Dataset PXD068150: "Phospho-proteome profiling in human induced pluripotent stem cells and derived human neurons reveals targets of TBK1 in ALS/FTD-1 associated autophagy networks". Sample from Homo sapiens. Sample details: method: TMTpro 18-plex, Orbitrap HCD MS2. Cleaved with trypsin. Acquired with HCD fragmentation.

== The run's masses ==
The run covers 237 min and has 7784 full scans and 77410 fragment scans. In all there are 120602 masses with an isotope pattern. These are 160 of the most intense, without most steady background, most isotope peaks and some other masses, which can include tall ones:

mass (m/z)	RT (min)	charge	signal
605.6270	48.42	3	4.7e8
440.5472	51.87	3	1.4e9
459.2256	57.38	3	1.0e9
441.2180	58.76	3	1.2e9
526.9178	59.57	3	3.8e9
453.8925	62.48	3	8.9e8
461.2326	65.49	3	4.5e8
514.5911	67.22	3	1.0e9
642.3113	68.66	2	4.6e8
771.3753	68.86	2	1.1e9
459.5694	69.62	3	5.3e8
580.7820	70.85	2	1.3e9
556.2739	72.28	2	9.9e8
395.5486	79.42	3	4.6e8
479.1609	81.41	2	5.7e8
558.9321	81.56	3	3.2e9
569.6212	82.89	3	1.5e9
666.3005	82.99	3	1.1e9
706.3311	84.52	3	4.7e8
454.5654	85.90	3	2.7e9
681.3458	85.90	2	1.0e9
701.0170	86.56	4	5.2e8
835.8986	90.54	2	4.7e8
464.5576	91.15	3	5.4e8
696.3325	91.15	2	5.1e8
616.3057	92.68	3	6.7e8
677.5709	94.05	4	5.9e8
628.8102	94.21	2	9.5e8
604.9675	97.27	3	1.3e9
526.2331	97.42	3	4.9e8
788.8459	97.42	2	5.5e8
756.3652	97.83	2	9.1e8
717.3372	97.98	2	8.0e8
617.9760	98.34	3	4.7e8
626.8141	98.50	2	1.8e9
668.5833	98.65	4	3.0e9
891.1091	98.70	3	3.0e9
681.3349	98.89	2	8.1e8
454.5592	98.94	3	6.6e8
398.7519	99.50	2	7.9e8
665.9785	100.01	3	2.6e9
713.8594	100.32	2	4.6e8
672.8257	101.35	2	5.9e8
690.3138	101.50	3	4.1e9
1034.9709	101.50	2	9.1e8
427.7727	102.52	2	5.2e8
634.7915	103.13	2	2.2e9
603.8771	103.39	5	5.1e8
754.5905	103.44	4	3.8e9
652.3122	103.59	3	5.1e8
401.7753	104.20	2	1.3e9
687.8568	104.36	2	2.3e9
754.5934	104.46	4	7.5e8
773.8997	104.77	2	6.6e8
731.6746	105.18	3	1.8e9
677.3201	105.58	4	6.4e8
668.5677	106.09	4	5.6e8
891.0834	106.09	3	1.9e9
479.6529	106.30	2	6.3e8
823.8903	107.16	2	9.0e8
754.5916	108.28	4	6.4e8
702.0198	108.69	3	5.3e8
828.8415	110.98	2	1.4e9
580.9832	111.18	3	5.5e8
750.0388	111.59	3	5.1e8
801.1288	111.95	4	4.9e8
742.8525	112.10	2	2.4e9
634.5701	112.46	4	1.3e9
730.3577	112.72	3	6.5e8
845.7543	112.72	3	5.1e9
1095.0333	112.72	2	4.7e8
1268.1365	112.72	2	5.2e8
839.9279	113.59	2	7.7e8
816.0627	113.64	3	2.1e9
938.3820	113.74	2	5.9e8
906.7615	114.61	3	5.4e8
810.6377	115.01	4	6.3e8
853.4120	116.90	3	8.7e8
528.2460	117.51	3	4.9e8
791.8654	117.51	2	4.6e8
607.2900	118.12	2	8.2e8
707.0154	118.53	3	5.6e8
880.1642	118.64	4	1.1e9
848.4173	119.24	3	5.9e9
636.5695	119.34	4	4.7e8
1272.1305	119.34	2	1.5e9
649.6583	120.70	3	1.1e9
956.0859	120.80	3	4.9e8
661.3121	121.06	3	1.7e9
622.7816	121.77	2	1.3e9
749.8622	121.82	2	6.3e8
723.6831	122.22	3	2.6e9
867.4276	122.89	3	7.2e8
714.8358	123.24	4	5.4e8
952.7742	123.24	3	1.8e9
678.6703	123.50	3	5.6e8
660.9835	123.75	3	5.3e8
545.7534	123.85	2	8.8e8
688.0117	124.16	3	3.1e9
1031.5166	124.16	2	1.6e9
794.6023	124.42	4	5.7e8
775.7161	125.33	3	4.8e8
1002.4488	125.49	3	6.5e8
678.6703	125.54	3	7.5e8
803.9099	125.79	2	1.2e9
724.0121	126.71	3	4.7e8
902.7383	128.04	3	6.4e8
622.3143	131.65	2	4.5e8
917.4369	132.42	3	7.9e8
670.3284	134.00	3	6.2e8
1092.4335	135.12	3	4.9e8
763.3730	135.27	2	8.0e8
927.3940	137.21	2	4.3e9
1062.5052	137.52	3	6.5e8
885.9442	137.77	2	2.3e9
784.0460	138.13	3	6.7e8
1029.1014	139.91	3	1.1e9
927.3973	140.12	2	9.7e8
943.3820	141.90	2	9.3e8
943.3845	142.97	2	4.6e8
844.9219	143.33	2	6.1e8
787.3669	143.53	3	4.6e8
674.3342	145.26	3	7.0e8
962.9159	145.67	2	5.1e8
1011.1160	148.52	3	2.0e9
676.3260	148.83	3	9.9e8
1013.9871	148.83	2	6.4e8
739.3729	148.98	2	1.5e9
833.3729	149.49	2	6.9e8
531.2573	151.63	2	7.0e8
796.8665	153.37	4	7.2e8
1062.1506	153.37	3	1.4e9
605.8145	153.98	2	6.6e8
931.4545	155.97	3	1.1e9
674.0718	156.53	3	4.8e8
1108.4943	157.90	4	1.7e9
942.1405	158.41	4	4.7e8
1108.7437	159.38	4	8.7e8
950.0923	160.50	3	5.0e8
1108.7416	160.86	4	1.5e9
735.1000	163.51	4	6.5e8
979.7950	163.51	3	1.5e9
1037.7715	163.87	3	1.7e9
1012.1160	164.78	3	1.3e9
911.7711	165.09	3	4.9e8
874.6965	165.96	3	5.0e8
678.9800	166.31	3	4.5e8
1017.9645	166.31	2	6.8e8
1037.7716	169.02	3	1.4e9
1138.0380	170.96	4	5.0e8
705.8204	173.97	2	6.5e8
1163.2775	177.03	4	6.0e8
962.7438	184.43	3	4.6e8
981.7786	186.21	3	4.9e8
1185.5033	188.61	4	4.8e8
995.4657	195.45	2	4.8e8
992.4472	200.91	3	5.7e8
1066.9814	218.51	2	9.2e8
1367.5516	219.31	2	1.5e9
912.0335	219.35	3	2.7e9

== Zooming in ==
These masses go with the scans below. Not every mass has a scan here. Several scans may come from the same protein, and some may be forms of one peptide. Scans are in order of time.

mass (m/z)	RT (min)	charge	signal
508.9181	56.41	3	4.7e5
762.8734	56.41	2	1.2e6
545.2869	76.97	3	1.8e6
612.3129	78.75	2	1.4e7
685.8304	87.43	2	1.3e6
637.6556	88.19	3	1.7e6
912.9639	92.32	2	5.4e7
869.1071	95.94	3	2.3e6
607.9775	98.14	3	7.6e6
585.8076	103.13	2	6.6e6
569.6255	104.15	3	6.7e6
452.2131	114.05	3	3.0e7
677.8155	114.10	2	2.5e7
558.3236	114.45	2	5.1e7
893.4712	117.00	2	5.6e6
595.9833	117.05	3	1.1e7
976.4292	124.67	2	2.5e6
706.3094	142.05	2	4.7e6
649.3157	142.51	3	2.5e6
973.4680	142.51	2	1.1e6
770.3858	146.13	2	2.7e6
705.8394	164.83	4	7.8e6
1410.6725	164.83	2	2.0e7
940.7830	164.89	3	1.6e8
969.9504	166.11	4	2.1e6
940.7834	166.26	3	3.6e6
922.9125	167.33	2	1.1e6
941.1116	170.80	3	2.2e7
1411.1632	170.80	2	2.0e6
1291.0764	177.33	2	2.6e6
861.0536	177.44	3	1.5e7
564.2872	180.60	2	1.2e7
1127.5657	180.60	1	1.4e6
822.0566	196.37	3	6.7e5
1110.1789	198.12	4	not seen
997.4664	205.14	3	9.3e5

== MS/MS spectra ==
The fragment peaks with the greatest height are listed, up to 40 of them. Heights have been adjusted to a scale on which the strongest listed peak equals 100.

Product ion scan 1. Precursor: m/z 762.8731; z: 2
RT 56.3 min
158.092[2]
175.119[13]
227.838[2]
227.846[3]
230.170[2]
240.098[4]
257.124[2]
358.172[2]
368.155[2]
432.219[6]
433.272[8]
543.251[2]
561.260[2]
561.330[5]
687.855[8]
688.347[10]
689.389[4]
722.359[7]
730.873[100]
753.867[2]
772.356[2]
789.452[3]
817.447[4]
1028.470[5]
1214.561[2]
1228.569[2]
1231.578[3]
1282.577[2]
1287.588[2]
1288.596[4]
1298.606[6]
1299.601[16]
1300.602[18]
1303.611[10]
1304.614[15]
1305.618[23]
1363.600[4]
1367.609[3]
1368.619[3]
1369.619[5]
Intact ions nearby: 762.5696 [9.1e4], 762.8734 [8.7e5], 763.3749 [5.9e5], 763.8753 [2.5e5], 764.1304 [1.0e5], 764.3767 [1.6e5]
Labelled peaks:
158.09: y1-17
175.12: y1
432.22: y3
433.27: b1
543.25: y4-18
561.26: y4
561.33: b2
689.39: b3
730.87: p-64^2
753.87: p-18^2
772.36: y6-64
789.45: a4
817.45: b4
1028.47: y8-64
Best candidate: [+304.2071]-QQQQM[+15.9949]EQER, almost certain, 99%
Protein: Plectin (PLEC, Q15149)

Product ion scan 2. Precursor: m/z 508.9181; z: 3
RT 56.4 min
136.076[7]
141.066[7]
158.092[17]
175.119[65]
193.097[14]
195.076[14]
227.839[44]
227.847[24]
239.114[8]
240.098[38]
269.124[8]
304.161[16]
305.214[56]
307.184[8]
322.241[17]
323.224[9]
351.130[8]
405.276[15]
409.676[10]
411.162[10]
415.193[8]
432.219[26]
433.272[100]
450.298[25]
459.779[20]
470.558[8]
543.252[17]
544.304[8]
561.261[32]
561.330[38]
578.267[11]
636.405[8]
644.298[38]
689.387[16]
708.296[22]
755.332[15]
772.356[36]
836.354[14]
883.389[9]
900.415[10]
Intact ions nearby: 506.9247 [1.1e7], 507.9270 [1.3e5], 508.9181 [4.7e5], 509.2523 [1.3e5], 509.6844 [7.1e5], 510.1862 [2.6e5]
The same neutral mass as scan 1, in a different charge state and at about the same time. Recurring here: that scan's b1, b2, b3, y1, y3 and y4.
Labelled peaks:
158.09: y1-17
175.12: y1
304.16: y2
305.21: whole tag
405.28: a1
409.68: y6-18^2
415.19: y3-17
432.22: y3
433.27: b1
543.25: y4-18
544.30: b2-17
561.26: y4
561.33: b2
644.30: y5-64
689.39: b3
708.30: y5
772.36: y6-64
836.35: y6
900.42: y7-64
Best candidate: [+304.2071]-QQQQM[+15.9949]EQER, almost certain, 99%
Protein: Plectin (PLEC, Q15149)

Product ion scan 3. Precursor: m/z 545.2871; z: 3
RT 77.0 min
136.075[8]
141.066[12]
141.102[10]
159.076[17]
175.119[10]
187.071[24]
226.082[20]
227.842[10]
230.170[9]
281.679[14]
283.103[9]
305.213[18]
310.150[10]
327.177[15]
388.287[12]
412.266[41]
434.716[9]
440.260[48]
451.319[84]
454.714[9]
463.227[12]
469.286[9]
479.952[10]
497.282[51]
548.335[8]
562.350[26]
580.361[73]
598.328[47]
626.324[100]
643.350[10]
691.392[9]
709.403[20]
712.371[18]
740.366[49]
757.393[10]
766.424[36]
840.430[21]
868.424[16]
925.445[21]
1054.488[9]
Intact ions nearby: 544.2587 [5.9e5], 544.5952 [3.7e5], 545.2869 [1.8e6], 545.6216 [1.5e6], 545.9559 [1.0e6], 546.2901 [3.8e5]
Labelled peaks: no ion series assigned
Best candidate: no reliable match

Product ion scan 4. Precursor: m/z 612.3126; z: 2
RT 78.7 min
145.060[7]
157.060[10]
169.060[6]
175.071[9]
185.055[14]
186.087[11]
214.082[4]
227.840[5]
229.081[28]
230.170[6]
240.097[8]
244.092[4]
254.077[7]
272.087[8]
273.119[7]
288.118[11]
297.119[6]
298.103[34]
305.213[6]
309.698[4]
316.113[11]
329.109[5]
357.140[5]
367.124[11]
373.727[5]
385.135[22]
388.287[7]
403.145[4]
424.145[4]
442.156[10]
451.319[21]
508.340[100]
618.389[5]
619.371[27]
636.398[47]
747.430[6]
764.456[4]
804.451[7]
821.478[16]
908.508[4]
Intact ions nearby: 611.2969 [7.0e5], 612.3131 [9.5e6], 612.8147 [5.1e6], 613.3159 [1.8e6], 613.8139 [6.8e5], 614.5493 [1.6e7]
Labelled peaks:
145.06: SG internal
157.06: SS-18 internal
175.07: SS internal
186.09: GQ internal
229.08: b2
273.12: SGQ internal
288.12: a3
298.10: b3-18
305.21: whole tag
316.11: b3
385.14: b4-18
403.15: b4
442.16: b5-18
451.32: y1
508.34: y2
618.39: y3-18
619.37: y3-17
636.40: y3
747.43: y4-17
764.46: y4
804.45: y5-17
821.48: y5
908.51: y6
Best candidate: [+42.0106]-ADSSGQQGK[+304.2071], almost certain, 99%
Protein: Cysteine--tRNA ligase, cytoplasmic (CARS1, P49589)

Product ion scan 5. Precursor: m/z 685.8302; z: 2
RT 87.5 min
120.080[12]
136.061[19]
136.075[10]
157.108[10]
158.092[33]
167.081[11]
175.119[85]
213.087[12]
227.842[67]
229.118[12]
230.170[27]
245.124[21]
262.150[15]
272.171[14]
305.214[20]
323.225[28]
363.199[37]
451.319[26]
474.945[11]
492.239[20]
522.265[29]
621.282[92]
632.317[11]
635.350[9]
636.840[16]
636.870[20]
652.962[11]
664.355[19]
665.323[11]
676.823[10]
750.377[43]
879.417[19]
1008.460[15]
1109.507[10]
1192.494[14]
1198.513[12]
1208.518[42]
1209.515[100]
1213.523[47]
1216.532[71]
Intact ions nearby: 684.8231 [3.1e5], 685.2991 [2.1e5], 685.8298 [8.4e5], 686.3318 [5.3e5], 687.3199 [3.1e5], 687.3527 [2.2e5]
Labelled peaks:
157.11: y1-18
158.09: y1-17
175.12: y1
229.12: LD internal
245.12: y2-17
262.15: y2
305.21: whole tag
363.20: y3
492.24: y4
522.27: b2
621.28: y5
635.35: b3
676.82: p-18^2
750.38: b4
879.42: b5
1008.46: b6
1109.51: b7
Best candidate: [+304.2071]-GC[+57.0215]LDEETSR, almost certain, 99%
Protein: Plectin (PLEC, Q15149)

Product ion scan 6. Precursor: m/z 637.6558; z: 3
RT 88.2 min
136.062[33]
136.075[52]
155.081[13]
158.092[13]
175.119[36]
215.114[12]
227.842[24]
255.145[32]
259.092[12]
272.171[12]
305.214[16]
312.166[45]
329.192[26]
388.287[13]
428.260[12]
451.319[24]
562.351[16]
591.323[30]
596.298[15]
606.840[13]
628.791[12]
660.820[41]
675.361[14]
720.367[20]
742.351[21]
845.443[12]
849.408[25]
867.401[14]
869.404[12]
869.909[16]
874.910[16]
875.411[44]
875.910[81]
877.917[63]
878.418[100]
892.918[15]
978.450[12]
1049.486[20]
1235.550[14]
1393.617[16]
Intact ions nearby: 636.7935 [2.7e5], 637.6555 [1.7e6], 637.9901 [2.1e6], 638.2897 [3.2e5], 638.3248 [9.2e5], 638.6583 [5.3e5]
Labelled peaks:
136.08: Y immonium
155.08: GP internal
158.09: y1-17
175.12: y1
255.15: y2-17
259.09: EE internal
272.17: y2
305.21: whole tag
312.17: y3-17
329.19: y3
428.26: y4
591.32: y5
596.30: b9^2
660.82: b10^2
720.37: y6
742.35: b11^2
845.44: b6-17
849.41: y7
978.45: y8
1049.49: y9
1235.55: y11
1393.62: y13
Best candidate: [+304.2071]-GRGTGEAEEEYVGPR, almost certain, 99%
Protein: Bystin (BYSL, Q13895)

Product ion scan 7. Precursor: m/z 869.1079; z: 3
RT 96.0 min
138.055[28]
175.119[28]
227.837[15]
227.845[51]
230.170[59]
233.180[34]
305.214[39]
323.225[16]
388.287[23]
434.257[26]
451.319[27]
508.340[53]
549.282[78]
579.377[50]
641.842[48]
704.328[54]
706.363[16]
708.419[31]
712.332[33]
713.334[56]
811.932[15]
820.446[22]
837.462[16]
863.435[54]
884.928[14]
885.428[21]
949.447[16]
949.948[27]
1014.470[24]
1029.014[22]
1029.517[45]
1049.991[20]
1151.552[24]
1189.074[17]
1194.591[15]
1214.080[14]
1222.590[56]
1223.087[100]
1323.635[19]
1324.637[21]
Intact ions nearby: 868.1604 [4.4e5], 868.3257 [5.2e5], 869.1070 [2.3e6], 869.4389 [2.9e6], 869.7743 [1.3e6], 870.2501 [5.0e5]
Labelled peaks:
305.21: whole tag
434.26: b1
451.32: y1
508.34: y2
549.28: b2
579.38: y3
641.84: b6^2
706.36: b7^2
708.42: y4
837.46: y5
863.44: p-17^3
884.93: b11^2
885.43: b11^2+i
949.45: b12^2
949.95: b12^2+i
1029.01: y14^2
1029.52: y14^2+i
1194.59: y9
1323.64: y10
1324.64: y10+i
Best candidate: [+304.2071]-EDGK[+304.2071]EDEGGNEEEAGK[+304.2071], almost certain, 99%
Protein: High mobility group nucleosome-binding domain-containing protein 5 (HMGN5, P82970)

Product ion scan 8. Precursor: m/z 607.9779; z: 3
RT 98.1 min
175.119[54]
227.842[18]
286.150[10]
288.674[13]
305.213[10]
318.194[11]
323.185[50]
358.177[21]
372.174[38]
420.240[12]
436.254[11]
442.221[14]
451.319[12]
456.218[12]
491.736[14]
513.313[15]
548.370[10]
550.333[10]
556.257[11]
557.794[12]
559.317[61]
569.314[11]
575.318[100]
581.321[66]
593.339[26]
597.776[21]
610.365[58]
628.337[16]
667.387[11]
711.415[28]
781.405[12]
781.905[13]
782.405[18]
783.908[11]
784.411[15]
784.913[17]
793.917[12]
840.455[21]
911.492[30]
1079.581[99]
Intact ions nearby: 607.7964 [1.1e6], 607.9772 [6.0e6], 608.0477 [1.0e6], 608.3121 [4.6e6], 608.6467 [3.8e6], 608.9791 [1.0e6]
Labelled peaks:
175.12: y1
286.15: y2-17
288.67: b2^2
305.21: whole tag
323.19: b3-98^2
372.17: b3^2
420.24: b1
436.25: PPLQ internal
456.22: b5^2
491.74: b6^2
513.31: y4
556.26: b7^2
557.79: b8-98^2
559.32: b2-17
575.32: p-98^3
593.34: y5-17
597.78: b8-18^2
610.37: y5
711.42: y6
840.46: y7
911.49: y8
1079.58: y10
Best candidate: [+304.2071]-DRS[+79.9663]PAAETPPLQR, almost certain, 99%
Protein: Epidermal growth factor receptor kinase substrate 8-like protein 1 (EPS8L1, Q8TE68)

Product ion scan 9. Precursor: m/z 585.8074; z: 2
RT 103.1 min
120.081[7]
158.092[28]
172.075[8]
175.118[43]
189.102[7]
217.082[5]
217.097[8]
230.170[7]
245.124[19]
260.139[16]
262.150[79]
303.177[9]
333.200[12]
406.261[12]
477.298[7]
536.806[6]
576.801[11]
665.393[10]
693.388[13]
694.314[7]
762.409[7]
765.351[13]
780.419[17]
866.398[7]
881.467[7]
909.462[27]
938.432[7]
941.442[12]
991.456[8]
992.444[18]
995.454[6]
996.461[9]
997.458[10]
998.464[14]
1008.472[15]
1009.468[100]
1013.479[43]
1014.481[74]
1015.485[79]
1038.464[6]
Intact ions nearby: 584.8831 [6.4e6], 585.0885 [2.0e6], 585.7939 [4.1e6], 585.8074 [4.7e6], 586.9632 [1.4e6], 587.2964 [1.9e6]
Labelled peaks:
120.08: F immonium
158.09: y1-17
175.12: y1
245.12: y2-17
262.15: y2
406.26: b1
477.30: b2
576.80: p-18^2
665.39: a4
693.39: b4
694.31: y6
762.41: b5-18
765.35: y7
780.42: b5
881.47: a6
909.46: b6
Best candidate: [+304.2071]-TAS[-18.0106]FSESR, about even, 50% / [+304.2071]-TASFS[-18.0106]ESR, less likely, 35%
Protein: ATP-citrate synthase (ACLY, P53396)

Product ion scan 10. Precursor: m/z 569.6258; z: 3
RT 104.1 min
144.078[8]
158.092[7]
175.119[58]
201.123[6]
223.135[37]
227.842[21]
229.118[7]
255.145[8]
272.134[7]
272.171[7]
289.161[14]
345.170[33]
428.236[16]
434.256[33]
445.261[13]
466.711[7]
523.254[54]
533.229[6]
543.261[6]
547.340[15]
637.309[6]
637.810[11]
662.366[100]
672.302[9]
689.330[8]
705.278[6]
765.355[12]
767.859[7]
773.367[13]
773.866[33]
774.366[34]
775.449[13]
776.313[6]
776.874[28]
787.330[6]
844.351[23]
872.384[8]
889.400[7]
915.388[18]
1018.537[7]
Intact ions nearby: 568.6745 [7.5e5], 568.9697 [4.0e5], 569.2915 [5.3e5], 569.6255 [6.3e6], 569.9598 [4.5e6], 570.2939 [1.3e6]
Labelled peaks:
158.09: y1-17
175.12: y1
201.12: LD-28 internal
223.14: y3^2
229.12: LD internal
272.13: y4-17^2
345.17: y5^2
428.24: y3-17
434.26: b1
445.26: y3
466.71: y8^2
523.25: y9^2
543.26: y4-17
547.34: b2
637.31: y11^2
662.37: b3
672.30: y5-17
689.33: y5
775.45: b4
787.33: y6-17
844.35: y7-17
915.39: y8-17
1018.54: b7
Best candidate: [+304.2071]-ELDIAGDEDNRR, almost certain, 99%
Protein: SH3 domain-binding glutamic acid-rich protein (SH3BGR, P55822)

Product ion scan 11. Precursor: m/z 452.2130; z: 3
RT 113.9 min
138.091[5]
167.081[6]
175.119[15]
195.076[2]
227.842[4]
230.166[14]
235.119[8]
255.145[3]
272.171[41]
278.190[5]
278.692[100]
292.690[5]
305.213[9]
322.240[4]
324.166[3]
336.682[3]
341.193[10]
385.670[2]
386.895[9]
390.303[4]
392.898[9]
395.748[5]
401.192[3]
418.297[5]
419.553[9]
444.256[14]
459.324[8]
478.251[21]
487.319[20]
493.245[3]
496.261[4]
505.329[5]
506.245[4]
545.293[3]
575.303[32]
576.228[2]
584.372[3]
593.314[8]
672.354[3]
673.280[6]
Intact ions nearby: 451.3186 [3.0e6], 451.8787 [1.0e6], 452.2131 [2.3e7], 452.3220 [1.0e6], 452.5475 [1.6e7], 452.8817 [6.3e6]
Labelled peaks:
175.12: y1
235.12: PH internal
255.15: y2-17
272.17: y2
305.21: whole tag
336.68: y6-98^2
341.19: y3-98
385.67: y6^2
390.30: a1
418.30: b1
419.55: p-98^3
478.25: y4-98
487.32: b2-98
493.25: b6-98^2
575.30: y5-98
576.23: y4
584.37: b3-98
672.35: y6-98
673.28: y5
Best candidate: [+304.2071]-LS[+79.9663]PPHS[+79.9663]PR, almost certain, 99%
Protein: Rho guanine nucleotide exchange factor 2 (ARHGEF2, Q92974)

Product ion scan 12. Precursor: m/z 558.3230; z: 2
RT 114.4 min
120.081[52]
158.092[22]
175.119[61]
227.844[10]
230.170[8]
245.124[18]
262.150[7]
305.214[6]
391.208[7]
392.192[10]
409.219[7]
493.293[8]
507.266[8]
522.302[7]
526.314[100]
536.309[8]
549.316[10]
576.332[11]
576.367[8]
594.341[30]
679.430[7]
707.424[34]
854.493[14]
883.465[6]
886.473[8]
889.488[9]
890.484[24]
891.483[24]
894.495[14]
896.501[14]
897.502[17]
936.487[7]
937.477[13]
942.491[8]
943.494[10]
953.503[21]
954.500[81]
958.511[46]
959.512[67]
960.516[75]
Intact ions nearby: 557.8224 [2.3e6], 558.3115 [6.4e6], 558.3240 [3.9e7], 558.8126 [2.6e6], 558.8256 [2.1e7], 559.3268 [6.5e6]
Labelled peaks:
120.08: F immonium
158.09: y1-17
175.12: y1
245.12: y2-17
262.15: y2
305.21: whole tag
391.21: y3-18
392.19: y3-17
409.22: y3
493.29: b2
522.30: y4
549.32: p-18^2
576.33: b3-18
594.34: b3
679.43: a4
707.42: b4
854.49: b5
Best candidate: [+304.2071]-STTLFSR, almost certain, 99%
Protein: ATP-citrate synthase (ACLY, P53396)

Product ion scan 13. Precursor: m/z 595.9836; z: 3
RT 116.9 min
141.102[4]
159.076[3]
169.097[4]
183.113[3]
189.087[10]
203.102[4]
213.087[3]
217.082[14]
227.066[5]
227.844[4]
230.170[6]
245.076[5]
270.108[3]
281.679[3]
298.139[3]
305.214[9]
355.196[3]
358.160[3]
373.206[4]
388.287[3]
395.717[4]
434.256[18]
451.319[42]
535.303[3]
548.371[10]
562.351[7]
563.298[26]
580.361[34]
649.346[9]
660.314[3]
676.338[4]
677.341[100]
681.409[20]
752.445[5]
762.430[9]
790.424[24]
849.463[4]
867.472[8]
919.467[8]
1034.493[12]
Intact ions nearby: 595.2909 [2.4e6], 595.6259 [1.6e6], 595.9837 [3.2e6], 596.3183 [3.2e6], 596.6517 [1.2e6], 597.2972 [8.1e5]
Labelled peaks:
217.08: ED-28 internal
227.07: ED-18 internal
245.08: ED internal
281.68: y2-18^2
305.21: whole tag
358.16: IED internal
434.26: b1
451.32: y1
535.30: a2
562.35: y2-18
563.30: b2
580.36: y2
649.35: a3
660.31: b3-17
677.34: b3
681.41: y3
752.45: y4
762.43: a4
790.42: b4
849.46: y5-18
867.47: y5
919.47: b5
1034.49: b6
Best candidate: [+304.2071]-EENIEDATEK[+304.2071], almost certain, 99%
Protein: High mobility group nucleosome-binding domain-containing protein 5 (HMGN5, P82970)

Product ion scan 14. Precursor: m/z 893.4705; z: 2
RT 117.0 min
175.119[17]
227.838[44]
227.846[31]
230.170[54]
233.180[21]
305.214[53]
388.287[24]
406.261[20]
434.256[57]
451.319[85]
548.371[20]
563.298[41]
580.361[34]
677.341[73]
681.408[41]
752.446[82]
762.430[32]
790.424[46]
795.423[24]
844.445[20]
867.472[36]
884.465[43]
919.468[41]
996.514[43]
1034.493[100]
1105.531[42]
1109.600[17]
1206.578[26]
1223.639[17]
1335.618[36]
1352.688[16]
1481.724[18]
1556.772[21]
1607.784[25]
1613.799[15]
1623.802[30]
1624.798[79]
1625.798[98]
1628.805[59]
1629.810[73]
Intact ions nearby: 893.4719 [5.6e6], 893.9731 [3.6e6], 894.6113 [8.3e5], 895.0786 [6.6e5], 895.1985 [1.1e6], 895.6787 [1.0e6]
Same neutral mass as scan 13, in a different charge state and at about the same time. Recurring here: scan 13's b4, b5, b6, y1, y2, y3, y4 and y5.
Labelled peaks:
305.21: whole tag
406.26: a1
434.26: b1
451.32: y1
563.30: b2
580.36: y2
677.34: b3
681.41: y3
752.45: y4
762.43: a4
790.42: b4
867.47: y5
884.47: p-18^2
919.47: b5
996.51: y6
1034.49: b6
1105.53: b7
1109.60: y7
1206.58: b8
1223.64: y8
1335.62: b9
1352.69: y9
Best candidate: [+304.2071]-EENIEDATEK[+304.2071], almost certain, 99%
Protein: High mobility group nucleosome-binding domain-containing protein 5 (HMGN5, P82970)

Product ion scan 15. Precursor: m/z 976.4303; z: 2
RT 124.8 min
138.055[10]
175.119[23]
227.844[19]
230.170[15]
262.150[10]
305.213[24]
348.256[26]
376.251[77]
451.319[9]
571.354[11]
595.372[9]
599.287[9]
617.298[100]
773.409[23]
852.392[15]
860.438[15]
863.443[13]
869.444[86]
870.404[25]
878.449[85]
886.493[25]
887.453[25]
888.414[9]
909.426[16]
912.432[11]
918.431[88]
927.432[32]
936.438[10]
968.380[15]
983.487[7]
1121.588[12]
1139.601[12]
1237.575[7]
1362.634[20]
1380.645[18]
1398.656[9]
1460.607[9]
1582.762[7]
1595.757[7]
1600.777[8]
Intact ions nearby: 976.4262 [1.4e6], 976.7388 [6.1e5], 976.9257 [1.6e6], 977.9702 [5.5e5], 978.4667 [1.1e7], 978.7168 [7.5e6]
Labelled peaks:
175.12: y1
262.15: y2
305.21: whole tag
348.26: a1
376.25: b1
599.29: y6-18
617.30: y6
773.41: b6-98
870.40: y9-98
886.49: b7-98
927.43: p-98^2
968.38: y9
983.49: y10-98
1237.58: b10-98
Best candidate: [+304.2071]-APS[+79.9663]GSSLPSS[+79.9663]PGSNSR, less likely, 35% / [+304.2071]-APSGS[+79.9663]SLPSS[+79.9663]PGSNSR, less likely, 25% / [+304.2071]-APSGSS[+79.9663]LPSS[+79.9663]PGSNSR, less likely, 25% / anything else, less likely, 15%
Protein: BTB/POZ domain-containing protein 9 (BTBD9, Q96Q07)

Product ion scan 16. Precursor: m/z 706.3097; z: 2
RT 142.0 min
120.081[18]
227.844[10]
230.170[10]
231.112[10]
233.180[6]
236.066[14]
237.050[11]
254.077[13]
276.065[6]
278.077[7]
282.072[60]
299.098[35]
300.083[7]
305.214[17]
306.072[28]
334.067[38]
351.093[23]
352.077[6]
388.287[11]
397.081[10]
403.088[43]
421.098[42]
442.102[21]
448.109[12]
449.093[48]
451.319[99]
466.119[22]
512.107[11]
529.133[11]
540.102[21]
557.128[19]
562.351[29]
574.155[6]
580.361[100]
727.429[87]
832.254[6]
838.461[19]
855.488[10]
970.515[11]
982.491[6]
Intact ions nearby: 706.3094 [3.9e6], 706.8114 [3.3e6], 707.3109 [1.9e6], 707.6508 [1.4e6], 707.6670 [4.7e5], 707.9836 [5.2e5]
Labelled peaks:
120.08: F immonium
305.21: whole tag
451.32: y1
562.35: y2-18
580.36: y2
727.43: y3
832.25: b6
838.46: y4-18
Best candidate: [+42.0106]-M[+15.9949]S[+79.9663]QAEFEK[+304.2071], highly likely, 90%
Protein: Acyl-CoA-binding protein (DBI, P07108)

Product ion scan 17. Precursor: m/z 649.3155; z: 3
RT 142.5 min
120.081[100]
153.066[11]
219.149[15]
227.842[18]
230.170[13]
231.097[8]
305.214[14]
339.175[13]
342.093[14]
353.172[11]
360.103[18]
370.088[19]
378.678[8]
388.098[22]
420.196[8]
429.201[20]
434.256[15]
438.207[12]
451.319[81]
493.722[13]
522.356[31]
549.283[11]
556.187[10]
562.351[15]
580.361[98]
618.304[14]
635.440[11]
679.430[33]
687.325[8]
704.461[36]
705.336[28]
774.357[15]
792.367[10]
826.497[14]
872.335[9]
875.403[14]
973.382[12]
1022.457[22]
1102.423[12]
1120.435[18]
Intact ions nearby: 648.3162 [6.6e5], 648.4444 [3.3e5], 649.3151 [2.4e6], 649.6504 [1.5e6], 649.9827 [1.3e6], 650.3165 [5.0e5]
Labelled peaks:
120.08: F immonium
231.10: TE internal
305.21: whole tag
434.26: b1
451.32: y1
549.28: b2
562.35: y2-18
580.36: y2
618.30: b3-98
679.43: y3
705.34: b4-98
792.37: b5-98
826.50: y4
872.34: b5-18
973.38: b6-18
1022.46: b7-98
1102.42: b7-18
1120.44: b7
Best candidate: [+304.2071]-EDS[+79.9663]SSTEFVEK[+304.2071], highly likely, 85% / [+304.2071]-EDSS[+79.9663]STEFVEK[+304.2071], less likely, 15%
Protein: Sorting nexin-2 (SNX2, O60749)

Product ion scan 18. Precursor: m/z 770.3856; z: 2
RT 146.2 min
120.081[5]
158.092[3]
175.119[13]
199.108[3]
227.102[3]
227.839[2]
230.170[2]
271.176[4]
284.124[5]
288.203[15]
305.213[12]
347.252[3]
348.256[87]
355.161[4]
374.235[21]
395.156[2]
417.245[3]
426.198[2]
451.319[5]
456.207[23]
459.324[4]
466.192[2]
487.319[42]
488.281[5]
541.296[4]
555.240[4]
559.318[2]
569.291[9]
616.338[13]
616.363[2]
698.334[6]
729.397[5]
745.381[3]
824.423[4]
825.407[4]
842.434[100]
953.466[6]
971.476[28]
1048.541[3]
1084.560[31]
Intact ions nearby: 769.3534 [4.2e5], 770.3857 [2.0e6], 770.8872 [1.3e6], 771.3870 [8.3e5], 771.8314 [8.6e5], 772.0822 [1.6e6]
Labelled peaks:
158.09: y1-17
175.12: y1
199.11: EP-28 internal
227.10: EP internal
271.18: y2-17
284.12: PEG internal
288.20: y2
305.21: whole tag
355.16: PEGA internal
417.25: y3
426.20: PEGAA internal
456.21: b1
488.28: y4
541.30: a2
555.24: PEGAAE internal
559.32: y5
569.29: b2
616.34: y6
698.33: b3
745.38: y7
824.42: y8-18
825.41: y8-17
842.43: y8
953.47: y9-18
971.48: y9
1084.56: y10
Best candidate: [+304.2071]-C[+47.9847]LEPEGAAELR, highly likely, 90%
Protein: Aminopeptidase B (RNPEP, Q9H4A4)

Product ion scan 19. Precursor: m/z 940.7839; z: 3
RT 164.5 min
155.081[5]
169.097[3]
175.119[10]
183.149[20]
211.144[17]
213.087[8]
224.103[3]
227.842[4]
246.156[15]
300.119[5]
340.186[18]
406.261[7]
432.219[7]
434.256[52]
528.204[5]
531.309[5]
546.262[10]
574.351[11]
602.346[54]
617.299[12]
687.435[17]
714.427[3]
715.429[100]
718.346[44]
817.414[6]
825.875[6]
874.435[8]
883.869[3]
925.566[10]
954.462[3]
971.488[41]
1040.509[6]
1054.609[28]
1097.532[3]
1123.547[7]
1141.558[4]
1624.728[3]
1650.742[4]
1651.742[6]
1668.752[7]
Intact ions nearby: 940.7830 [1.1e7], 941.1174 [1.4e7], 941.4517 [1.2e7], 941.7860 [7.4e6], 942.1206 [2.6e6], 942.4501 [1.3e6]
Labelled peaks:
155.08: PG internal
169.10: PA internal
175.12: y1
183.15: LP-28 internal
211.14: LP internal
213.09: PD internal
246.16: y2
300.12: PDS internal
340.19: PLE internal
406.26: a1
432.22: y4
434.26: b1
528.20: PDSGGN internal
531.31: b2
546.26: y5
574.35: a3
602.35: b3
617.30: y6
687.44: a4
715.43: b4
718.35: y7
817.41: y8
874.44: y9
883.87: y18^2
925.57: b6
954.46: y10-17
971.49: y10
1040.51: y11-98
1054.61: b7
1141.56: y12-98
1668.75: y18-98
Best candidate: [+304.2071]-EPALPLEPDSGGNTS[+79.9663]PGVTANGEAR, highly likely, 95%
Protein: Rho guanine nucleotide exchange factor 2 (ARHGEF2, Q92974)

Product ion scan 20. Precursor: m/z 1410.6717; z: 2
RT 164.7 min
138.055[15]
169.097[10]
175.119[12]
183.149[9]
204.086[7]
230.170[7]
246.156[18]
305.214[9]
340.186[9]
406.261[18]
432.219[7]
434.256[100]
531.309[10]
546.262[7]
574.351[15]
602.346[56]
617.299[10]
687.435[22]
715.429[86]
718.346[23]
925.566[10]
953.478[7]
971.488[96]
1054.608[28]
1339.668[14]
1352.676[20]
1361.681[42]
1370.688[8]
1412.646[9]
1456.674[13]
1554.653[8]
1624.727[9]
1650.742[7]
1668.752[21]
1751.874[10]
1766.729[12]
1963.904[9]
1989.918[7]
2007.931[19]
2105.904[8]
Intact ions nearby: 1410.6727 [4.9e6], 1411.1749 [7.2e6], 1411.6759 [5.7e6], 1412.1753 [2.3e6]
The same neutral mass as scan 19, at another charge and at about the same time. Recurring here: that scan's b7, y1, y2, y4, y5, y6, y7 and y10.
Labelled peaks:
169.10: PA internal
175.12: y1
246.16: y2
305.21: whole tag
340.19: PLE internal
406.26: a1
432.22: y4
434.26: b1
531.31: b2
546.26: y5
574.35: a3
602.35: b3
617.30: y6
687.44: a4
715.43: b4
718.35: y7
925.57: b6
953.48: y10-18
971.49: y10
1054.61: b7
1361.68: p-98^2
1456.67: y16-98
1554.65: y16
1668.75: y18-98
1751.87: b15-98
1766.73: y18
2007.93: y21-98
2105.90: y21
Best candidate: [+304.2071]-EPALPLEPDSGGNTS[+79.9663]PGVTANGEAR, highly likely, 85% / [+304.2071]-EPALPLEPDS[+79.9663]GGNTSPGVTANGEAR, less likely, 10%
Protein: Rho guanine nucleotide exchange factor 2 (ARHGEF2, Q92974)

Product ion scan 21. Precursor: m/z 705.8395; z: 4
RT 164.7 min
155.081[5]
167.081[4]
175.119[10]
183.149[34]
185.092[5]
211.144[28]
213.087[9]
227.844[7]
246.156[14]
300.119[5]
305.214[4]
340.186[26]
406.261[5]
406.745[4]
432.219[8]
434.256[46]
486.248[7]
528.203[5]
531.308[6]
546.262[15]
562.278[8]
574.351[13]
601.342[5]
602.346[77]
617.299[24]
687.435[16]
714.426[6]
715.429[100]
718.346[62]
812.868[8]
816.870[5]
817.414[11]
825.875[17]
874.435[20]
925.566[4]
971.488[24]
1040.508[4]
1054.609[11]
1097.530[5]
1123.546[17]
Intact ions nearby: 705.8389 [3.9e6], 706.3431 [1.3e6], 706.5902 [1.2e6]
Same neutral mass as scan 20, at another charge and at about the same time. Shared peaks include scan 20's b7, y1, y2, y4, y5, y6, y7 and y10.
Labelled peaks:
155.08: PG internal
175.12: y1
183.15: LP-28 internal
185.09: PD-28 internal
211.14: LP internal
213.09: PD internal
246.16: y2
300.12: PDS internal
305.21: whole tag
340.19: PLE internal
406.26: a1
432.22: y4
434.26: b1
486.25: y10^2
528.20: PDSGGN internal
531.31: b2
546.26: y5
574.35: a3
602.35: b3
617.30: y6
687.44: a4
715.43: b4
718.35: y7
817.41: y8
874.44: y9
925.57: b6
971.49: y10
1040.51: y11-98
1054.61: b7
Best candidate: [+304.2071]-EPALPLEPDSGGNTS[+79.9663]PGVTANGEAR, highly likely, 90% / [+304.2071]-EPALPLEPDS[+79.9663]GGNTSPGVTANGEAR, less likely, 5%
Protein: Rho guanine nucleotide exchange factor 2 (ARHGEF2, Q92974)

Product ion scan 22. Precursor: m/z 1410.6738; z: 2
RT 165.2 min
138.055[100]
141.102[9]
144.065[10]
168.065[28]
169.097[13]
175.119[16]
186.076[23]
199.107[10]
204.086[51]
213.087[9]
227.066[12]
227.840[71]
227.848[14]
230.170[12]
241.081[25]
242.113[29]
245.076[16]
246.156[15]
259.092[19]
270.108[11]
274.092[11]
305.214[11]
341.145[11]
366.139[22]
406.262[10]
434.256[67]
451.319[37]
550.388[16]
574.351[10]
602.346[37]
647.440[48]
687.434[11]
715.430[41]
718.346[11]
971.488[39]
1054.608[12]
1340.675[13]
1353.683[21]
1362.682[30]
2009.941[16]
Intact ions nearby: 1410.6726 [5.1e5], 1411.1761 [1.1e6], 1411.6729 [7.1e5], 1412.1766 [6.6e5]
The same neutral mass as scan 19, at another charge. Recurring here: scan 19's b1, b3, b4, b7, y1, y2, y7 and y10.
Labelled peaks:
175.12: y1
246.16: y2
305.21: whole tag
406.26: a1
434.26: b1
574.35: a3
602.35: b3
687.43: a4
715.43: b4
718.35: y7
971.49: y10
1054.61: b7
Best candidate: [+304.2071]-EPALPLEPDSGGNTS[+79.9663]PGVTANGEAR, about even, 60% / [+304.2071]-EPALPLEPDS[+79.9663]GGNTSPGVTANGEAR, less likely, 25% / anything else, less likely, 15%
Protein: Rho guanine nucleotide exchange factor 2 (ARHGEF2, Q92974)

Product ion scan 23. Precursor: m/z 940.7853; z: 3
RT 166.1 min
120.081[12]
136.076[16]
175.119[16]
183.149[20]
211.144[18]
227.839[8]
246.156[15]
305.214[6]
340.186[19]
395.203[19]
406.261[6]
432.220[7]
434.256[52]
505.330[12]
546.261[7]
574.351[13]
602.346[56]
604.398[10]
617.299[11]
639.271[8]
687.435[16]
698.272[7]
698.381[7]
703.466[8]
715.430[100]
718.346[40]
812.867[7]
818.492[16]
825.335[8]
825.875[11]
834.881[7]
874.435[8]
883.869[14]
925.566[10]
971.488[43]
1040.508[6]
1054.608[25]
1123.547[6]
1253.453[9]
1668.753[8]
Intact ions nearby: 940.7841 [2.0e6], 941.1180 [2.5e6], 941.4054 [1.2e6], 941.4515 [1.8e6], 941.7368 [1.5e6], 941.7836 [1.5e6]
The same precursor as scan 19, but 2 min later. Recurring here: that scan's y2, y4, y5, y6, y7, y9, y10 and y18^2.
Labelled peaks:
175.12: y1
183.15: LP-28 internal
211.14: LP internal
246.16: y2
305.21: whole tag
340.19: PLE internal
406.26: a1
432.22: y4
434.26: b1
546.26: y5
574.35: a3
602.35: b3
617.30: y6
687.44: a4
715.43: b4
718.35: y7
834.88: y18-98^2
874.44: y9
883.87: y18^2
925.57: b6
971.49: y10
1040.51: y11-98
1054.61: b7
1668.75: y18-98
Best candidate: [+304.2071]-EPALPLEPDSGGNTS[+79.9663]PGVTANGEAR, highly likely, 90%
Protein: Rho guanine nucleotide exchange factor 2 (ARHGEF2, Q92974)

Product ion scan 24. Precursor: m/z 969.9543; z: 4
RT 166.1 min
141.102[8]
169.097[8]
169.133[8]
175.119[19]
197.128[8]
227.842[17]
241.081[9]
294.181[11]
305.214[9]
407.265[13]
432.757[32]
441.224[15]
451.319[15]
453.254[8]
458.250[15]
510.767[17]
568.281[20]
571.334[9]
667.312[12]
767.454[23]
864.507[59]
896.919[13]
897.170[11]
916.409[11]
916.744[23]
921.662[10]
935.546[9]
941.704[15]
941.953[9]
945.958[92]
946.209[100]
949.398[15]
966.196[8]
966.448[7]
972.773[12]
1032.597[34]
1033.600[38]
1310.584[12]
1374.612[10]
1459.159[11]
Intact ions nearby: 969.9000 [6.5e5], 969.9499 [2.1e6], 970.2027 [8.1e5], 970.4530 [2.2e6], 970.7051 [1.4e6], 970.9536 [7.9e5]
Labelled peaks:
175.12: y1
294.18: PPV internal
305.21: whole tag
407.27: PPVL internal
432.76: y7^2
441.22: y3-17
453.25: b5^2
458.25: y3
510.77: b6^2
568.28: b7^2
571.33: y4
667.31: b9-98^2
767.45: y6
864.51: y7
935.55: y8
1032.60: y9
1033.60: y9+i
Best candidate: [+304.2071]-SLREDDDES[+79.9663]AGENRLEEEEEQPAPPVLPWR, highly likely, 90%
Protein: Zinc finger protein 697 (ZNF697, Q5TEC3)

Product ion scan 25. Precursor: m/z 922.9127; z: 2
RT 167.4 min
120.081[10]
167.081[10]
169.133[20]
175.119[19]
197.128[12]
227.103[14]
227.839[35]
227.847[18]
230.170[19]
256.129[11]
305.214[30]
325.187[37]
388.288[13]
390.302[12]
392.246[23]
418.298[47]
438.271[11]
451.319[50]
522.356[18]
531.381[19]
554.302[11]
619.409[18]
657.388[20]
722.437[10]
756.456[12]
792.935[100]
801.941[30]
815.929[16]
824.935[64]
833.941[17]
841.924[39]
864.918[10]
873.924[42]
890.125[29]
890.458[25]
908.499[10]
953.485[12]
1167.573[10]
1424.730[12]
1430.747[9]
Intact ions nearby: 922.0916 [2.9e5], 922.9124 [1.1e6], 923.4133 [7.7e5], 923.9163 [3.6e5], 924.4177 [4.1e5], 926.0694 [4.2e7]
Labelled peaks:
175.12: y1
305.21: whole tag
390.30: a1
418.30: b1
531.38: b2
873.92: p-98^2
Best candidate: [+304.2071]-ILS[+79.9663]QSTDS[+79.9663]LNM[+15.9949]R, less likely, 30% / [+304.2071]-ILS[+79.9663]QS[+79.9663]TDSLNM[+15.9949]R, less likely, 20% / [+304.2071]-ILSQS[+79.9663]TDS[+79.9663]LNM[+15.9949]R, less likely, 15% / [+304.2071]-ILS[+79.9663]QST[+79.9663]DSLNM[+15.9949]R, less likely, 10% / anything else, less likely, 25%
Protein: Rho guanine nucleotide exchange factor 2 (ARHGEF2, Q92974), if the peptide is right

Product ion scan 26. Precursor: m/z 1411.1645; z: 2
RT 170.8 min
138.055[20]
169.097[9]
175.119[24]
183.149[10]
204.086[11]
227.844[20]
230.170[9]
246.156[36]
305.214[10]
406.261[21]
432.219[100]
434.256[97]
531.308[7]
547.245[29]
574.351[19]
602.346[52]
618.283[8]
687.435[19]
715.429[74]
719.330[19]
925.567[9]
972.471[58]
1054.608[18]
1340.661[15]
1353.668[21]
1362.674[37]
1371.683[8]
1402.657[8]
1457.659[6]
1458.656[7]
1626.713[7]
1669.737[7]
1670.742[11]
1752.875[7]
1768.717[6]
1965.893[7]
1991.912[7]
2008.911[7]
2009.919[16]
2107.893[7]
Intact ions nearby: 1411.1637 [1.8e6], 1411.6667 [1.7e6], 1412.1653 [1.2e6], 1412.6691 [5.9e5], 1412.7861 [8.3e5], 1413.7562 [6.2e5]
Compared with scan 23, the neutral mass is about 0.98 Da heavier. The peaks in common include that scan's b1, b3, b4, b6, b7, y1, y2 and y4. Moved by the same mass: scan 23's y5 to 547.25, y6 to 618.28, y7 to 719.33, y10 to 972.47.
Labelled peaks:
169.10: PA internal
175.12: y1
246.16: y2
305.21: whole tag
406.26: a1
432.22: y4
434.26: b1
531.31: b2
547.25: y5
574.35: a3
602.35: b3
618.28: y6
687.44: a4
715.43: b4
719.33: y7
925.57: b6
972.47: y10
1054.61: b7
1402.66: p-17^2
1457.66: y16-98
1458.66: y16-98+i
1669.74: y18-98
1670.74: y18-98+i
2008.91: y21-98
2009.92: y21-98+i
Best candidate: [+304.2071]-EPALPLEPDSGGNT[+79.9663]SPGVTAN[+0.9840]GEAR, highly likely, 90%
Protein: Rho guanine nucleotide exchange factor 2 (ARHGEF2, Q92974)

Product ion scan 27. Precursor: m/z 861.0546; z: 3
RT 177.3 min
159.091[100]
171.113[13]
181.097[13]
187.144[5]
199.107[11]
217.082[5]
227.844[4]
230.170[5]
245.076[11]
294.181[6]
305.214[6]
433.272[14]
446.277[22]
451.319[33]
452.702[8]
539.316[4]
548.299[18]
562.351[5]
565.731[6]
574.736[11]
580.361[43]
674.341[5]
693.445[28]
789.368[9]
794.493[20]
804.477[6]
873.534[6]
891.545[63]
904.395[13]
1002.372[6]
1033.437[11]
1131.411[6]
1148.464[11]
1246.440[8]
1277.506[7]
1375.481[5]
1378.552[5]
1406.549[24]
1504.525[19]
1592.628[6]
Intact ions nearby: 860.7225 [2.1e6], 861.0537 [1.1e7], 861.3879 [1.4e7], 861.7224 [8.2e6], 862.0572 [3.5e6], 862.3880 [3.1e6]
Labelled peaks:
159.09: W immonium
171.11: PT-28 internal
181.10: PT-18 internal
199.11: PT internal
217.08: DE-28 internal
245.08: DE internal
305.21: whole tag
433.27: b1
446.28: y5^2
451.32: y1
539.32: y6^2
548.30: b2
562.35: y2-18
580.36: y2
674.34: b4-98
693.45: y3
789.37: b5-98
794.49: y4
873.53: y5-18
891.55: y5
904.40: b6-98
1002.37: b6
1033.44: b7-98
1131.41: b7
1148.46: b8-98
1246.44: b8
1277.51: b9-98
1375.48: b9
1406.55: b10-98
1504.53: b10
1592.63: b11-98
Best candidate: [+304.2071]-QDGS[+79.9663]DDEDEEWPTLEK[+304.2071], almost certain, 99%
Protein: Bystin (BYSL, Q13895)

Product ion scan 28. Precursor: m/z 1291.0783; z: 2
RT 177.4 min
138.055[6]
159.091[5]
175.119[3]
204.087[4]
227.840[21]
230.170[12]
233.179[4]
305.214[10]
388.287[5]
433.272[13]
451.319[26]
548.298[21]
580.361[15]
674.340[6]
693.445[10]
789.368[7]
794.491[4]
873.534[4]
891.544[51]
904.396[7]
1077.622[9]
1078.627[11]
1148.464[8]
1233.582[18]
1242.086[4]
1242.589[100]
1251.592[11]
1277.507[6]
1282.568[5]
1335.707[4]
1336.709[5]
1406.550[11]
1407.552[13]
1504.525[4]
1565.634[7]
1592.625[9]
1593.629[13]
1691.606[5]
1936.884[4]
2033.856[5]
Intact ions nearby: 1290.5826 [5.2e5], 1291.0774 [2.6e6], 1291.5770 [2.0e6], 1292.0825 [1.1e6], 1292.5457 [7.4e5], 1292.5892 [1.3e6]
The same neutral mass as scan 27, in a different charge state and at about the same time. Shared peaks include that scan's b1, b2, b10, y1, y2, y3, y4 and y5.
Labelled peaks:
159.09: W immonium
305.21: whole tag
433.27: b1
451.32: y1
548.30: b2
580.36: y2
674.34: b4-98
693.45: y3
789.37: b5-98
794.49: y4
873.53: y5-18
891.54: y5
904.40: b6-98
1077.62: y6
1078.63: y6+i
1148.46: b8-98
1242.09: p-98^2
1277.51: b9-98
1282.57: p-17^2
1335.71: y8
1336.71: y8+i
1406.55: b10-98
1407.55: b10-98+i
1504.53: b10
1592.63: b11-98
1593.63: b11-98+i
2033.86: y14
Best candidate: [+304.2071]-QDGS[+79.9663]DDEDEEWPTLEK[+304.2071], almost certain, 99%
Protein: Bystin (BYSL, Q13895)

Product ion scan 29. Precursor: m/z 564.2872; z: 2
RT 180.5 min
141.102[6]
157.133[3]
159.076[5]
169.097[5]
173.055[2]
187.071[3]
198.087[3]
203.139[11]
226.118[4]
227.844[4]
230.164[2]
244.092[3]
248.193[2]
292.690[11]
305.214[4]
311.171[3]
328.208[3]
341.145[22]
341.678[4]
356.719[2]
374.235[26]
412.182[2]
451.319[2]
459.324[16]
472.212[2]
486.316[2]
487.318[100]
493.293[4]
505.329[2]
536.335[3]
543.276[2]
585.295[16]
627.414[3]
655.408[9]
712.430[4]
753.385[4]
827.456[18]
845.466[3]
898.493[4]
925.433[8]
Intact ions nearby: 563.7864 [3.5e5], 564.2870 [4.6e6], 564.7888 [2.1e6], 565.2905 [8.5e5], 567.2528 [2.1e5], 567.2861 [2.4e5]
Labelled peaks:
141.10: PA-28 internal
159.08: DA-28 internal
169.10: PA internal
173.06: GD internal
187.07: DA internal
203.14: y2
226.12: PAG internal
244.09: AGD internal
305.21: whole tag
341.15: PAGD internal
412.18: PAGDA internal
472.21: b1
487.32: b2-98
543.28: y6
585.30: b2
655.41: b4-98
712.43: b5-98
753.39: b4
827.46: b6-98
898.49: b7-98
925.43: b6
Best candidate: [+304.2071]-S[+79.9663]LPAGDAL, almost certain, 99%
Protein: Rho guanine nucleotide exchange factor 2 (ARHGEF2, Q92974)

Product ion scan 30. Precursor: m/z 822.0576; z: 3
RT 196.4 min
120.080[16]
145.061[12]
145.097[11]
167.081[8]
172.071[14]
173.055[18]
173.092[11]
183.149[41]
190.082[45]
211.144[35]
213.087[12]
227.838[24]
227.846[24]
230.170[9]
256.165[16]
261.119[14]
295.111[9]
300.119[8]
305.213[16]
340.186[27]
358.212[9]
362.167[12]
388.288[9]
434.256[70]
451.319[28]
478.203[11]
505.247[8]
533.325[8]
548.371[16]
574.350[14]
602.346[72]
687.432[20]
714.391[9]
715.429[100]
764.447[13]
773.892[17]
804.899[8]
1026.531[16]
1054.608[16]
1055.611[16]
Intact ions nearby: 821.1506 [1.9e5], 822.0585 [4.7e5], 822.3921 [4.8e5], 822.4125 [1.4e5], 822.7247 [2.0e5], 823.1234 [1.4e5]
Compared with scan 20, the neutral mass is about 356.18 Da lighter. Shared peaks include scan 20's b1, b3, b4 and b7. Moved by the same mass: that scan's y5 to 190.08 (y2 here), y6 to 261.12 (y3 here), y7 to 362.17 (y4 here).
Labelled peaks:
145.06: SG internal
145.10: TA-28 internal
172.07: y2-18
173.06: y2-17
173.09: TA internal
183.15: LP-28 internal
190.08: y2
211.14: LP internal
213.09: PD internal
261.12: y3
300.12: PDS internal
305.21: whole tag
340.19: PLE internal
362.17: y4
434.26: b1
574.35: a3
602.35: b3
687.43: a4
715.43: b4
1054.61: b7
1055.61: b7+i
Best candidate: [+304.2071]-EPALPLEPDSGGNTS[+79.9663]PGVTANG, more likely than not, 70% / [+304.2071]-EPALPLEPDS[+79.9663]GGNTSPGVTANG, less likely, 10% / [+304.2071]-EPALPLEPDSGGNT[+79.9663]SPGVTANG, less likely, 5%
Protein: Rho guanine nucleotide exchange factor 2 (ARHGEF2, Q92974)

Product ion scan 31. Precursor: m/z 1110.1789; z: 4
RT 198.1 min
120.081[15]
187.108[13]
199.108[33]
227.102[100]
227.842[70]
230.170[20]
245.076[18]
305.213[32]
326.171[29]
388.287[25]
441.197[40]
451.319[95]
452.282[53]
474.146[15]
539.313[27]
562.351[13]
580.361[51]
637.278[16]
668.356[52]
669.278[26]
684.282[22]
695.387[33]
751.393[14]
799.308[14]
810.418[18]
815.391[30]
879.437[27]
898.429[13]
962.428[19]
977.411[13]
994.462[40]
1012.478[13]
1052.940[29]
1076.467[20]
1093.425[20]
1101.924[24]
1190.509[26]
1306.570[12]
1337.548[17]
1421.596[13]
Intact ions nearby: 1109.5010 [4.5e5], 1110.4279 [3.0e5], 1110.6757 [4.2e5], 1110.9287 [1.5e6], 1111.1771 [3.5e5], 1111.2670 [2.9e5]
Labelled peaks: no ion series assigned
Best candidate: no peptide assigned

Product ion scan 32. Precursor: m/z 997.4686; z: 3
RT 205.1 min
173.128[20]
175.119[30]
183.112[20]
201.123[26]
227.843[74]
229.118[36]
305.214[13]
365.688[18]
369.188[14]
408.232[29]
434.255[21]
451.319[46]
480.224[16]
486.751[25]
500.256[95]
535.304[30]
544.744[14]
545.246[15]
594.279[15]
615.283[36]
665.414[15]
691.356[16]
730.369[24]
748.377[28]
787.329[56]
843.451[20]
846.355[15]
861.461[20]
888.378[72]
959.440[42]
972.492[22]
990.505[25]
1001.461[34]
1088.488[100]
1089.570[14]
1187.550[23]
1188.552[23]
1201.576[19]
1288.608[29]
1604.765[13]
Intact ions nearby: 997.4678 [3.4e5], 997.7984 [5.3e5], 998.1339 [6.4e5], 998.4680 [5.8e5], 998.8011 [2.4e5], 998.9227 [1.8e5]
Labelled peaks:
173.13: LS-28 internal
175.12: y1
183.11: LS-18 internal
201.12: LS internal
229.12: EV internal
305.21: whole tag
369.19: y3-17
434.26: b1
500.26: y5
535.30: b2
615.28: y6
691.36: b4-98
748.38: b5-98
787.33: y8
846.36: b5
861.46: b6-98
888.38: y9
959.44: b6
990.51: b7-98
1001.46: y10
1088.49: b7
1089.57: b8-98
1187.55: b8
1188.55: b8+i
1201.58: y12
1288.61: y13
Best candidate: [+304.2071]-ETS[+79.9663]SGIEVEASDLSLSLTGDDGGPNR, about even, 55% / [+304.2071]-ETSS[+79.9663]GIEVEASDLSLSLTGDDGGPNR, about even, 40%
Protein: DDB1- and CUL4-associated factor 8 (DCAF8, Q5TAQ9)

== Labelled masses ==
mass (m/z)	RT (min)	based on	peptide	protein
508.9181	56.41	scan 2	[+304.2071]-QQQQM[+15.9949]EQER	PLEC
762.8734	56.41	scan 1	[+304.2071]-QQQQM[+15.9949]EQER	PLEC
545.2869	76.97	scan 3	unknown	-
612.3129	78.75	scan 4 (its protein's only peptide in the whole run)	[+42.0106]-ADSSGQQGK[+304.2071]	CARS1 (rests on one peptide)
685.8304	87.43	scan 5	[+304.2071]-GC[+57.0215]LDEETSR	PLEC
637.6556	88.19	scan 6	[+304.2071]-GRGTGEAEEEYVGPR	BYSL
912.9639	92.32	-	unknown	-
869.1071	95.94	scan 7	[+304.2071]-EDGK[+304.2071]EDEGGNEEEAGK[+304.2071]	HMGN5
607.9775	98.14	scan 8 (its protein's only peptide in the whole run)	[+304.2071]-DRS[+79.9663]PAAETPPLQR	EPS8L1 (rests on one peptide)
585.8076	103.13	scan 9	[+304.2071]-TAS[-18.0106]FSESR (site uncertain)	ACLY
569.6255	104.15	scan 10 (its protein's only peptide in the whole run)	[+304.2071]-ELDIAGDEDNRR	SH3BGR (rests on one peptide)
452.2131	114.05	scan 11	[+304.2071]-LS[+79.9663]PPHS[+79.9663]PR	ARHGEF2
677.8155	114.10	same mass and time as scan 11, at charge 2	[+304.2071]-LS[+79.9663]PPHS[+79.9663]PR	ARHGEF2
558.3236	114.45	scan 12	[+304.2071]-STTLFSR	ACLY
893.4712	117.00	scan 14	[+304.2071]-EENIEDATEK[+304.2071]	HMGN5
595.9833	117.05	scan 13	[+304.2071]-EENIEDATEK[+304.2071]	HMGN5
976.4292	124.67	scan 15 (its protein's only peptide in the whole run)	[+304.2071]-APS[+79.9663]GSSLPSS[+79.9663]PGSNSR (site uncertain)	BTBD9 (rests on one peptide)
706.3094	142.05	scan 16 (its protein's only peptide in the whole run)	[+42.0106]-M[+15.9949]S[+79.9663]QAEFEK[+304.2071]	DBI (rests on one peptide)
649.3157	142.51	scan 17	[+304.2071]-EDS[+79.9663]SSTEFVEK[+304.2071] (site uncertain)	SNX2
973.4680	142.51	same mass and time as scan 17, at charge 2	[+304.2071]-EDS[+79.9663]SSTEFVEK[+304.2071] (site uncertain)	SNX2
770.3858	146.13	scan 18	[+304.2071]-C[+47.9847]LEPEGAAELR	RNPEP
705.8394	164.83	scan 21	[+304.2071]-EPALPLEPDSGGNTS[+79.9663]PGVTANGEAR (site uncertain)	ARHGEF2
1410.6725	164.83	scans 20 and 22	[+304.2071]-EPALPLEPDSGGNTS[+79.9663]PGVTANGEAR (site uncertain)	ARHGEF2
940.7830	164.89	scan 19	[+304.2071]-EPALPLEPDSGGNTS[+79.9663]PGVTANGEAR	ARHGEF2
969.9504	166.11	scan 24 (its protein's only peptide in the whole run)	[+304.2071]-SLREDDDES[+79.9663]AGENRLEEEEEQPAPPVLPWR	ZNF697 (rests on one peptide)
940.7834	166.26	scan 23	[+304.2071]-EPALPLEPDSGGNTS[+79.9663]PGVTANGEAR	ARHGEF2
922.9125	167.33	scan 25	[+304.2071]-ILS[+79.9663]QSTDS[+79.9663]LNM[+15.9949]R (only a guess)	ARHGEF2, if the peptide is right
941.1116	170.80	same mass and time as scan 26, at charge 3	[+304.2071]-EPALPLEPDSGGNT[+79.9663]SPGVTAN[+0.9840]GEAR	ARHGEF2
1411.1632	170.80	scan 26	[+304.2071]-EPALPLEPDSGGNT[+79.9663]SPGVTAN[+0.9840]GEAR	ARHGEF2
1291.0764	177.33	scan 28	[+304.2071]-QDGS[+79.9663]DDEDEEWPTLEK[+304.2071]	BYSL
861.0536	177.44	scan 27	[+304.2071]-QDGS[+79.9663]DDEDEEWPTLEK[+304.2071]	BYSL
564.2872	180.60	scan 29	[+304.2071]-S[+79.9663]LPAGDAL	ARHGEF2
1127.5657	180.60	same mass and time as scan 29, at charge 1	[+304.2071]-S[+79.9663]LPAGDAL	ARHGEF2
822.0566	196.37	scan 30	[+304.2071]-EPALPLEPDSGGNTS[+79.9663]PGVTANG (site uncertain)	ARHGEF2
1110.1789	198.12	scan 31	unknown	-
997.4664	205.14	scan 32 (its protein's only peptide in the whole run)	[+304.2071]-ETS[+79.9663]SGIEVEASDLSLSLTGDDGGPNR (site uncertain)	DCAF8 (rests on one peptide)

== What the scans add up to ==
- Scans 1, 2 and 5: 2 peptides of Plectin (PLEC, Q15149). These scans cover residues 2674-2682 and 3298-3306 of its 4684 residues.
- Scans 6, 27 and 28: 2 peptides of Bystin (BYSL, Q13895). These scans cover residues 39-53 and 95-110 of its 437 residues.
- Scans 7, 13 and 14: 2 peptides of High mobility group nucleosome-binding domain-containing protein 5 (HMGN5, P82970). These scans cover residues 102-111 and 236-251 of its 282 residues.
- Scans 9 and 12: 2 peptides of ATP-citrate synthase (ACLY, P53396). These scans cover residues 453-460 and 489-495 of its 1101 residues.
- Scans 11, 19, 20, 21, 22, 23, 26, 29 and 30: 4 peptides of Rho guanine nucleotide exchange factor 2 (ARHGEF2, Q92974). These scans cover residues 682-706, 886-893 and 955-962 of its 986 residues. Scan 25 may belong here too.